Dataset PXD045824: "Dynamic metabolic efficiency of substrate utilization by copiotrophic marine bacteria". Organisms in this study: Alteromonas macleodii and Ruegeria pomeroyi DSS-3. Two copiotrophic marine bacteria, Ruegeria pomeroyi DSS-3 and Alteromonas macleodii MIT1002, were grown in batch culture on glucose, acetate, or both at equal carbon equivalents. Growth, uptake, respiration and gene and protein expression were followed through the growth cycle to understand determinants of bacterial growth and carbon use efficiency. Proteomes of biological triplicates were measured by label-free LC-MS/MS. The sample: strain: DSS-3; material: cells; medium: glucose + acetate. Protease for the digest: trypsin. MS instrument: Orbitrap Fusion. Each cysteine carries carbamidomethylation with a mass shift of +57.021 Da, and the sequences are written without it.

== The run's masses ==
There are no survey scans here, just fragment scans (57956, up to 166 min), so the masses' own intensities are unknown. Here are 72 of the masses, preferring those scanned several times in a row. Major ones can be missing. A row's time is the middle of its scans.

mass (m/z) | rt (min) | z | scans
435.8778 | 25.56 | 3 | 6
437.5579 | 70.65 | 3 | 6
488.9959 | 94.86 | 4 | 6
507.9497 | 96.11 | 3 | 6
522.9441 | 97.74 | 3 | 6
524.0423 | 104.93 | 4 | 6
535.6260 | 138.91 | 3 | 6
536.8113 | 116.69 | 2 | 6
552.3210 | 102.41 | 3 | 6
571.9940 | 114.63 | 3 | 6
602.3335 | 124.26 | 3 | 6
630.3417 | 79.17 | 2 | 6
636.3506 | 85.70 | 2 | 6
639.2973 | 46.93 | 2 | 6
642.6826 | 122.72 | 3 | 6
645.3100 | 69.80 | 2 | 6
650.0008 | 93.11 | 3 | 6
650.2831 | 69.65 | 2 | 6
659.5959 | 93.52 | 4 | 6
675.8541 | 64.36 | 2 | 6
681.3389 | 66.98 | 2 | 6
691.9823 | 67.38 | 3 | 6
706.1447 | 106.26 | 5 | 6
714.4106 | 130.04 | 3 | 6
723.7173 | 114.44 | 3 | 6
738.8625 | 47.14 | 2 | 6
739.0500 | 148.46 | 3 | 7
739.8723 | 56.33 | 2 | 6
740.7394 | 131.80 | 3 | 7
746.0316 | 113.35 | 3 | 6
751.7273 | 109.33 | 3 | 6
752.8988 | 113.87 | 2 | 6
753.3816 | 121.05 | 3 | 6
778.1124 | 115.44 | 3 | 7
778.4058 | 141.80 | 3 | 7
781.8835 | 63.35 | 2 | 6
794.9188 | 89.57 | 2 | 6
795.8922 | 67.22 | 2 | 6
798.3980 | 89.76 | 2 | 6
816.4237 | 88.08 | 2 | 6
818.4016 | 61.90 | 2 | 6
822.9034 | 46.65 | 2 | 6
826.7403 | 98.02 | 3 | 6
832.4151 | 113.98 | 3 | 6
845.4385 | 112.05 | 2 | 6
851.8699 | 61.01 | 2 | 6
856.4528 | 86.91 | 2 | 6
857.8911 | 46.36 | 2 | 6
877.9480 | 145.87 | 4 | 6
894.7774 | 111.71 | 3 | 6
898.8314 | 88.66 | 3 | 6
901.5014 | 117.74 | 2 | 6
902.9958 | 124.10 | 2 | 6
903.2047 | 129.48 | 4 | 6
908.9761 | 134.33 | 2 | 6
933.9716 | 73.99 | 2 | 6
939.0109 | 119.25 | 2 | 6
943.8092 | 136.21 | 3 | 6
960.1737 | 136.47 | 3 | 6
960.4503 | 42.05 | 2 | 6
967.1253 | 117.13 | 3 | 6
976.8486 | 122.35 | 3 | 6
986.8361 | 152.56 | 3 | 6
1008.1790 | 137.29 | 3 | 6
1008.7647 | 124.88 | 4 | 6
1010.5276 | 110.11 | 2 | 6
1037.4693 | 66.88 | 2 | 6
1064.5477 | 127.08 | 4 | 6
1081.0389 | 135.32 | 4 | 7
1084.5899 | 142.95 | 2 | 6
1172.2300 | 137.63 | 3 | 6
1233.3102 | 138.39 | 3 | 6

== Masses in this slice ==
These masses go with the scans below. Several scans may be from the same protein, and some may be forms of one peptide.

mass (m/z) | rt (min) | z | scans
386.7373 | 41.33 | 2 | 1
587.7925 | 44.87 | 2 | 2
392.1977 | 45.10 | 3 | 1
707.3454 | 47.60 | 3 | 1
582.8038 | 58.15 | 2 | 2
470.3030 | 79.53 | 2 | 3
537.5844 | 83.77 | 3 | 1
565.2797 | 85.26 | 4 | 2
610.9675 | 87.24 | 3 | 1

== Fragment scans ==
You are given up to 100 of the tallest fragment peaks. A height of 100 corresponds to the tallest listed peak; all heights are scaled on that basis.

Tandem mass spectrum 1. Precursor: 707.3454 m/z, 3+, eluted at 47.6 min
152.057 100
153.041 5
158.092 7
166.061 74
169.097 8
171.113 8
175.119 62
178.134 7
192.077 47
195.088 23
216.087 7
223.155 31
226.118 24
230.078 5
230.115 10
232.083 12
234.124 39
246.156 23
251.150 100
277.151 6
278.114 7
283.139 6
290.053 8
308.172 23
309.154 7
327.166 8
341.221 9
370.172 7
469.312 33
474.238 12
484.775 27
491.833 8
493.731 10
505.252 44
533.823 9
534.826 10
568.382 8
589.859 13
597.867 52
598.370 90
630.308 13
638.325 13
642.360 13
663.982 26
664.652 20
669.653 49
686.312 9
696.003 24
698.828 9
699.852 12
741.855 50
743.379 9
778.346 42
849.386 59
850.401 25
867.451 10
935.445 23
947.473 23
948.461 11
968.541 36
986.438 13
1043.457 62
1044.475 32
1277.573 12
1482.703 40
Plausible peptides: no reliable match

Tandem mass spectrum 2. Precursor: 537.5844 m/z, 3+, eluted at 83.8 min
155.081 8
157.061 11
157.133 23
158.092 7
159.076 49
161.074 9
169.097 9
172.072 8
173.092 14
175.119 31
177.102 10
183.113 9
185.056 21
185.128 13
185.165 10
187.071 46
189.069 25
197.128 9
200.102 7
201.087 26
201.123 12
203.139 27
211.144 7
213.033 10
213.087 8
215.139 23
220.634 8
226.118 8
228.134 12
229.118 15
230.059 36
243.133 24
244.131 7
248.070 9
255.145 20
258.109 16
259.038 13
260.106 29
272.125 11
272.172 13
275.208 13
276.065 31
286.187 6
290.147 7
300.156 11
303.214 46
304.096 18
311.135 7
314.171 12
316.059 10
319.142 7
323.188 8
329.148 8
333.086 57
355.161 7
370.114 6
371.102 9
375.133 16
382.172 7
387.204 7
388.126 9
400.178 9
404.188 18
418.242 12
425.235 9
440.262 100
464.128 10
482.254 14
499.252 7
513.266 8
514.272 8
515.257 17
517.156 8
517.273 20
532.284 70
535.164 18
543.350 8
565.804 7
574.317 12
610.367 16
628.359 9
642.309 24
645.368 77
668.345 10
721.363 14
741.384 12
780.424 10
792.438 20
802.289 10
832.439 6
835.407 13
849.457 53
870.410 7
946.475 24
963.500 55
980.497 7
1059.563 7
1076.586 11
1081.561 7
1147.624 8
Plausible peptides:
- CDGMALNGFLNDRK: very high
From: 3-deoxy-D-manno-octulosonate cytidylyltransferase (kdsB, Q5LWI2)
Peak identities: y2 = 303.214, y3 = 418.242, y4 = 532.284, y5 = 645.368, y5^2 = 323.188, y6 = 792.438, y7 = 849.457, y7^2 = 425.235, y8 = 963.500, y8^2 = 482.254, y9 = 1076.586, y10 = 1147.624, y10^2 = 574.317, y12^2 = 668.345, b2 = 276.065, b3 = 333.086, b4 = 464.128, b5 = 535.164, y2-NH3 = 286.187, y4-H2O = 514.272, y4-NH3 = 515.257, y7-NH3 = 832.439, y8-NH3 = 946.475, y9-NH3 = 1059.563, y10-NH3^2 = 565.804, b5-H2O = 517.156, b8-NH3 = 802.289, a2 = 248.070, GMA internal = 260.106, DGM internal = 304.096, NGF internal = 319.142, DGMA internal = 375.133

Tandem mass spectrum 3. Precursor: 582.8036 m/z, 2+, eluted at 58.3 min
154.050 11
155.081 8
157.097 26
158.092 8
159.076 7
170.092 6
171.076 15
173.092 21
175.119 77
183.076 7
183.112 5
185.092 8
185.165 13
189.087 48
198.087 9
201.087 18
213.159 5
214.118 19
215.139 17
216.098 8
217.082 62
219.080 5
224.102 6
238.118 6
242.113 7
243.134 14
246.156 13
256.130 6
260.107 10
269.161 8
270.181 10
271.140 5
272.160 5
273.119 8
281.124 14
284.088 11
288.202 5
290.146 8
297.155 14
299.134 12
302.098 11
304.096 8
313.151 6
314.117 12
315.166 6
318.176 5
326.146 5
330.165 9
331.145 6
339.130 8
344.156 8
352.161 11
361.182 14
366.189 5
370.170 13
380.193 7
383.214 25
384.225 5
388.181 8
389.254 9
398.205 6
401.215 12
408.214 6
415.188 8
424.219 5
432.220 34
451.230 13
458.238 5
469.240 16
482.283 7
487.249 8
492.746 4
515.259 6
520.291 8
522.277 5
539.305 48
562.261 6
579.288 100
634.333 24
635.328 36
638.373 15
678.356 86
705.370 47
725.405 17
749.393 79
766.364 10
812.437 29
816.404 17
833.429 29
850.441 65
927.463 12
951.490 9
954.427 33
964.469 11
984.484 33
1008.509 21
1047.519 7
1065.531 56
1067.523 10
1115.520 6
Plausible peptides:
- VGGTTAVFAADR: very high
From: 3-deoxy-D-manno-octulosonate cytidylyltransferase (kdsB, Q5LWI2)
Peak identities: y1 = 175.119, y2 = 290.146, y3 = 361.182, y4 = 432.220, y5 = 579.288, y6 = 678.356, y7 = 749.393, y8 = 850.441, y9 = 951.490, y10 = 1008.509, y11 = 1065.531, b2 = 157.097, b3 = 214.118, b4 = 315.166, b6 = 487.249, y1-NH3 = 158.092, y2-NH3 = 273.119, y3-NH3 = 344.156, y5-NH3 = 562.261, y11-H2O = 1047.519, b4-H2O = 297.155, b5-H2O = 398.205, b6-H2O = 469.240, TA-H2O internal = 155.081, GT internal = 159.076, TA internal = 173.092, GGT-H2O internal = 198.087, GGT internal = 216.098, TAV internal = 272.160
Further peaks fit a co-eluting peptide: VLGMMPHPER (2+), giving b2 = 213.159, b3 = 270.181, y3 = 401.215, y5 = 635.328, y6 = 766.364, y8 = 954.427

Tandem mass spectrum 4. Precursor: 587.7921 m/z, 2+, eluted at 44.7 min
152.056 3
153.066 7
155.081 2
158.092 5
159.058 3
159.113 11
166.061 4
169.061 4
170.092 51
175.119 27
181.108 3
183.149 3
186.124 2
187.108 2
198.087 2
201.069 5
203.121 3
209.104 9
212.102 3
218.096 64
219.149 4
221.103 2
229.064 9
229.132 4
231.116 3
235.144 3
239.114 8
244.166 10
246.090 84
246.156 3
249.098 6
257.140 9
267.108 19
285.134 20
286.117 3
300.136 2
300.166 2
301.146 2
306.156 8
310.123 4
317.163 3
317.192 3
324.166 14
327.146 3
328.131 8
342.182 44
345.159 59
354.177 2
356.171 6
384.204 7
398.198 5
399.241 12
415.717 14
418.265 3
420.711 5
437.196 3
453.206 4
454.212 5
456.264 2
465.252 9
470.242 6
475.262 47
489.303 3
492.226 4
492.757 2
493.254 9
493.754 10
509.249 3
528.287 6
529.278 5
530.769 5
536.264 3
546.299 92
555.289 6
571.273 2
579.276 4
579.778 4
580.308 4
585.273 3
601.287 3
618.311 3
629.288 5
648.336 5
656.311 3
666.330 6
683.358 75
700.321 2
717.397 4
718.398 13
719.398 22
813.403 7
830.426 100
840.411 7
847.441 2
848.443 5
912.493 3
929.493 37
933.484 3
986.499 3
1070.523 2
Plausible peptides:
- NMVFHAGTAAR: very high
From: Phosphoribosylamine--glycine ligase (purD, Q5LTR8)
Peak identities: y1 = 175.119, y2 = 246.156, y3 = 317.192, y5 = 475.262, y6 = 546.299, y7 = 683.358, y7^2 = 342.182, y8 = 830.426, y8^2 = 415.717, y9 = 929.493, y9^2 = 465.252, y10^2 = 530.769, b2 = 246.090, b3 = 345.159, b4 = 492.226, b5 = 629.288, b6 = 700.321, y1-NH3 = 158.092, y2-NH3 = 229.132, y3-NH3 = 300.166, y6-H2O = 528.287, y7-NH3 = 666.330, y8-NH3 = 813.403, b2-NH3 = 229.064, b3-H2O = 327.146, b3-NH3 = 328.131, a2 = 218.096, a3 = 317.163, a5 = 601.287, p-NH3^2 = 579.276, HA-CO internal = 181.108, MV-CO internal = 203.121, HA internal = 209.104, MV internal = 231.116, FH-CO internal = 257.140, FH internal = 285.134, FHA internal = 356.171, VFH internal = 384.204, p-NH3^2+i = 579.778

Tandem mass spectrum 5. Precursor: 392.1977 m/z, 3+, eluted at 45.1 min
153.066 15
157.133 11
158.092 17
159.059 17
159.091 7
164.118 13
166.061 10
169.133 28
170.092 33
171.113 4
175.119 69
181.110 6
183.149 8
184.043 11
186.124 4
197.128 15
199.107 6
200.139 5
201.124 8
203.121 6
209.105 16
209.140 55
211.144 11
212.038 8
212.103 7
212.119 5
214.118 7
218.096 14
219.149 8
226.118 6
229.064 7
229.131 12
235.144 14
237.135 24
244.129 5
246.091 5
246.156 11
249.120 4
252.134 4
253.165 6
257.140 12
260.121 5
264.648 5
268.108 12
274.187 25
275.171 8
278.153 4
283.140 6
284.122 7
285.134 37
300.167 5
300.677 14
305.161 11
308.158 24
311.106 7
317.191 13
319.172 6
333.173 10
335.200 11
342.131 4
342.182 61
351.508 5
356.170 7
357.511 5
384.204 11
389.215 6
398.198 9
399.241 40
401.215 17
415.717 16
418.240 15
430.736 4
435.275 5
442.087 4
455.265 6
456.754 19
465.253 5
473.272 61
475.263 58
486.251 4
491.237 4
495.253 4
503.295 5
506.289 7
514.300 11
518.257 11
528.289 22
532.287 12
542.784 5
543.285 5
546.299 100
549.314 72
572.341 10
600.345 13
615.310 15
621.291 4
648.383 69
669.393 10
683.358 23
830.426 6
The same neutral mass as scan 4, in a different charge state and at about the same time. Recurring here: that scan's y3, y5, y6, y7, y7^2, y8, y8^2 and y9^2.
Plausible peptides:
- NMVFHAGTAAR: very high
From: Phosphoribosylamine--glycine ligase (purD, Q5LTR8)
Peak identities: y1 = 175.119, y2 = 246.156, y3 = 317.191, y4 = 418.240, y5 = 475.263, y6 = 546.299, y7 = 683.358, y7^2 = 342.182, y8 = 830.426, y8^2 = 415.717, y9^2 = 465.253, b2 = 246.091, y1-NH3 = 158.092, y2-NH3 = 229.131, y3-NH3 = 300.167, y4-NH3 = 401.215, y6-H2O = 528.289, y6-H2O^2 = 264.648, b2-NH3 = 229.064, a2 = 218.096, TAA-H2O internal = 226.118, TAA internal = 244.129, FHA internal = 356.170, VFH internal = 384.204

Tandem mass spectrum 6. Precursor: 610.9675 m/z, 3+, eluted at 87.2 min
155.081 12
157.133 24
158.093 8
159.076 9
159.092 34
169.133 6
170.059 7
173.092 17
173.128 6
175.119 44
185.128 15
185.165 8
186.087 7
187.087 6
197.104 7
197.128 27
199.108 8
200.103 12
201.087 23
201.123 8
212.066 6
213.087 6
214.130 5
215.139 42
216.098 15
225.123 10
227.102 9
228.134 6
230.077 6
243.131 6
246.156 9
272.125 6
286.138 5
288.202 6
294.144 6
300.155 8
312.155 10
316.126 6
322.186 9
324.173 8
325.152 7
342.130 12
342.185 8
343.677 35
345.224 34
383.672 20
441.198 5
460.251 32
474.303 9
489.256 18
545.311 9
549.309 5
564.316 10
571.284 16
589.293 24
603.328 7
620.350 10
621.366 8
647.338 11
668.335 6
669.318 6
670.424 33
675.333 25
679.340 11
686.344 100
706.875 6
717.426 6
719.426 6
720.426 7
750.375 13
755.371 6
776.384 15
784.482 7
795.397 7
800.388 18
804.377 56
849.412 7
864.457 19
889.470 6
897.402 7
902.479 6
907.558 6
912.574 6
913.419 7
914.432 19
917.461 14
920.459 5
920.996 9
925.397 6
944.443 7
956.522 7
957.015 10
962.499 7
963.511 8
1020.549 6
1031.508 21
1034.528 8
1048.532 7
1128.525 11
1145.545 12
Plausible peptides:
- GRQFWELNNPEDVAR: very high
From: 3-deoxy-D-manno-octulosonate cytidylyltransferase (kdsB, Q5LWI2)
Peak identities: y1 = 175.119, y2 = 246.156, y3 = 345.224, y4 = 460.251, y5 = 589.293, y6 = 686.344, y6^2 = 343.677, y7 = 800.388, y8 = 914.432, b2 = 214.130, b3 = 342.185, b4 = 489.256, b5 = 675.333, b6 = 804.377, b7 = 917.461, b8 = 1031.508, b9 = 1145.545, y1-NH3 = 158.093, y5-H2O = 571.284, y6-H2O = 668.335, y6-NH3 = 669.318, y8-NH3 = 897.402, b2-NH3 = 197.104, b3-H2O = 324.173, b9-NH3 = 1128.525, a5 = 647.338, a6 = 776.384, a7 = 889.470, PE-CO internal = 199.108, EL-CO internal = 215.139, EL-H2O internal = 225.123, PE internal = 227.102, LN internal = 228.134, EL internal = 243.131, DVA internal = 286.138, WE internal = 316.126, PED internal = 342.130, PEDV internal = 441.198, immonium W = 159.092

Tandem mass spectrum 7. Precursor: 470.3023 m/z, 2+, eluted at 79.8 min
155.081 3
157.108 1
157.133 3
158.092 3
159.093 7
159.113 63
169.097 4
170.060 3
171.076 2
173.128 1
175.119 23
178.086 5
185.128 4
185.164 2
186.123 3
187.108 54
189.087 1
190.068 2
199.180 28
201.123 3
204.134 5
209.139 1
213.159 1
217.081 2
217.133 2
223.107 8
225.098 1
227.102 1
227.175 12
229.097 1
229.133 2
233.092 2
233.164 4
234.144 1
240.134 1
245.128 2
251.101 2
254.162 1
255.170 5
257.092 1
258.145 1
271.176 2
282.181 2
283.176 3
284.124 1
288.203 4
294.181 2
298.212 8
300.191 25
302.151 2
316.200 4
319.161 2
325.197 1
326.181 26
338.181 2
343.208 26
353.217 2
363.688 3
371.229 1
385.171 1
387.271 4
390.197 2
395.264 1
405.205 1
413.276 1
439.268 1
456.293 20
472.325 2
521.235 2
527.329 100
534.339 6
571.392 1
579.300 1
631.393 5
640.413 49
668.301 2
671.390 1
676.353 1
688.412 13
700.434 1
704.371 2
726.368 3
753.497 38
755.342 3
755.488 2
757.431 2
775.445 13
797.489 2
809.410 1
Plausible peptides:
- SVLIAIPAR: very high
From: 3-deoxy-D-manno-octulosonate cytidylyltransferase (kdsB, Q5LWI2)
Peak identities: y1 = 175.119, y3 = 343.208, y4 = 456.293, y5 = 527.329, y6 = 640.413, y7 = 753.497, b2 = 187.108, b3 = 300.191, b4 = 413.276, y1-H2O = 157.108, y1-NH3 = 158.092, y3-H2O = 325.197, y3-NH3 = 326.181, y4-NH3 = 439.268, b2-H2O = 169.097, b3-H2O = 282.181, b4-H2O = 395.264, a2 = 159.113, IA-CO internal = 157.133, IA internal = 185.128, VL-CO internal = 185.164, LI-CO internal = 199.180, VL internal = 213.159, LI internal = 227.175, LIA internal = 298.212, AIPA internal = 353.217

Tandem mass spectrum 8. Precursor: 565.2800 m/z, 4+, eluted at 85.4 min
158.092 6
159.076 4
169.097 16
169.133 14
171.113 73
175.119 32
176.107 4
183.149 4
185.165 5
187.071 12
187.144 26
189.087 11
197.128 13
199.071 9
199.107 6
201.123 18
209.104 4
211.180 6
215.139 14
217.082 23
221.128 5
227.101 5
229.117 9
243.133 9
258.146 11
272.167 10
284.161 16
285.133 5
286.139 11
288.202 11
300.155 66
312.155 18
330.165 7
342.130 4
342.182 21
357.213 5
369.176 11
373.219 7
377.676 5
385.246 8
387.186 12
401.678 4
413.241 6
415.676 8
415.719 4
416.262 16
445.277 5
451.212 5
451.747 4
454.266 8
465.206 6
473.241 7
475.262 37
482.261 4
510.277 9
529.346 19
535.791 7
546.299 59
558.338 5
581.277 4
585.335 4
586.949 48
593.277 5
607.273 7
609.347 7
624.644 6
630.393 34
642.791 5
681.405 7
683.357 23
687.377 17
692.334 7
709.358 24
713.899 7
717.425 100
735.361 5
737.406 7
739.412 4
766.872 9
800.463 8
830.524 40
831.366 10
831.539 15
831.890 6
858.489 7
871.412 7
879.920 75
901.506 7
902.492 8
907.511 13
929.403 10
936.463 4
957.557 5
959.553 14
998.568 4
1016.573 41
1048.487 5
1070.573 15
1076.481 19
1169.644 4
Relative to scan 5, this peptide measures about 1083.52 Da heavier. Shared peaks include that scan's y1, y5, y6, y7, y7^2 and y8^2.
Plausible peptides:
- GLDTLPEDSRNMVFHAGTAAR: very high
From: Phosphoribosylamine--glycine ligase (purD, Q5LTR8)
Peak identities: y1 = 175.119, y5 = 475.262, y6 = 546.299, y7 = 683.357, y7^2 = 342.182, y8^2 = 415.719, y13^2 = 709.358, y13^3 = 473.241, y14^2 = 766.872, y16^2 = 879.920, y16^3 = 586.949, y17^2 = 936.463, y17^3 = 624.644, b2 = 171.113, b3 = 286.139, b4 = 387.186, y1-NH3 = 158.092, y16-NH3^2 = 871.412, b4-H2O = 369.176, b5-H2O = 482.261, a3 = 258.146, LDT-H2O internal = 312.155, LDT internal = 330.165, PED internal = 342.130
Further peaks fit a co-eluting peptide: LGELSTLQLR (2+), giving y2 = 288.202, b3 = 300.155, b4 = 413.241, y3 = 416.262, y4 = 529.346, y5 = 630.393, y6 = 717.425, y8 = 959.553, y9 = 1016.573

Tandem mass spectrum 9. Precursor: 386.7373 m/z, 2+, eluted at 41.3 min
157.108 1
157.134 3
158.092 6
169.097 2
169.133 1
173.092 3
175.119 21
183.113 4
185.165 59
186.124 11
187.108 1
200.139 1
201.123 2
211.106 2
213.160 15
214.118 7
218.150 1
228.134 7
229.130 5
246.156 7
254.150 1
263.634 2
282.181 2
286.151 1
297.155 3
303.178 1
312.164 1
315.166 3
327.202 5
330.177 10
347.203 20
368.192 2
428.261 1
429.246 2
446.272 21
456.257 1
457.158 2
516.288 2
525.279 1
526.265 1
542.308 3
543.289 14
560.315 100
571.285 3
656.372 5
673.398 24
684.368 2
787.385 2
Plausible peptides:
- VLNVTAR: very high
From: Phosphoribosylamine--glycine ligase (purD, Q5LTR8)
Peak identities: y1 = 175.119, y2 = 246.156, y3 = 347.203, y4 = 446.272, y5 = 560.315, y6 = 673.398, b2 = 213.160, b3 = 327.202, y1-H2O = 157.108, y1-NH3 = 158.092, y2-NH3 = 229.130, y3-NH3 = 330.177, y4-H2O = 428.261, y4-NH3 = 429.246, y5-H2O = 542.308, y5-NH3 = 543.289, y6-NH3 = 656.372, a2 = 185.165, TA internal = 173.092, VT-H2O internal = 183.113, NV-CO internal = 186.124, LN-CO internal = 200.139, VT internal = 201.123, NV internal = 214.118, LN internal = 228.134, NVT-H2O internal = 297.155, NVT internal = 315.166

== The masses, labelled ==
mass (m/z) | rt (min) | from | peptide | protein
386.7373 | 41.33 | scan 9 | VLNVTAR | purD
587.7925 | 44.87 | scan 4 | NMVFHAGTAAR | purD
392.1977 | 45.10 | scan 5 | NMVFHAGTAAR | purD
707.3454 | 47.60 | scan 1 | unknown | -
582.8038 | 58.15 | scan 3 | VGGTTAVFAADR | kdsB
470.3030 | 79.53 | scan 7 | SVLIAIPAR | kdsB
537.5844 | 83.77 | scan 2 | CDGMALNGFLNDRK | kdsB
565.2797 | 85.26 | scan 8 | GLDTLPEDSRNMVFHAGTAAR | purD
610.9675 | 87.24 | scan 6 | GRQFWELNNPEDVAR | kdsB

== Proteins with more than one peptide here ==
- Scans 2, 3, 6 and 7: 4 peptides of 3-deoxy-D-manno-octulosonate cytidylyltransferase (kdsB, Q5LWI2). These scans cover residues 2-10, 136-149, 153-164 and 241-255 of its 266 residues.
- Scans 4, 5, 8 and 9: 3 peptides of Phosphoribosylamine--glycine ligase (purD, Q5LTR8). These scans cover residues 349-369 and 380-386 of its 420 residues.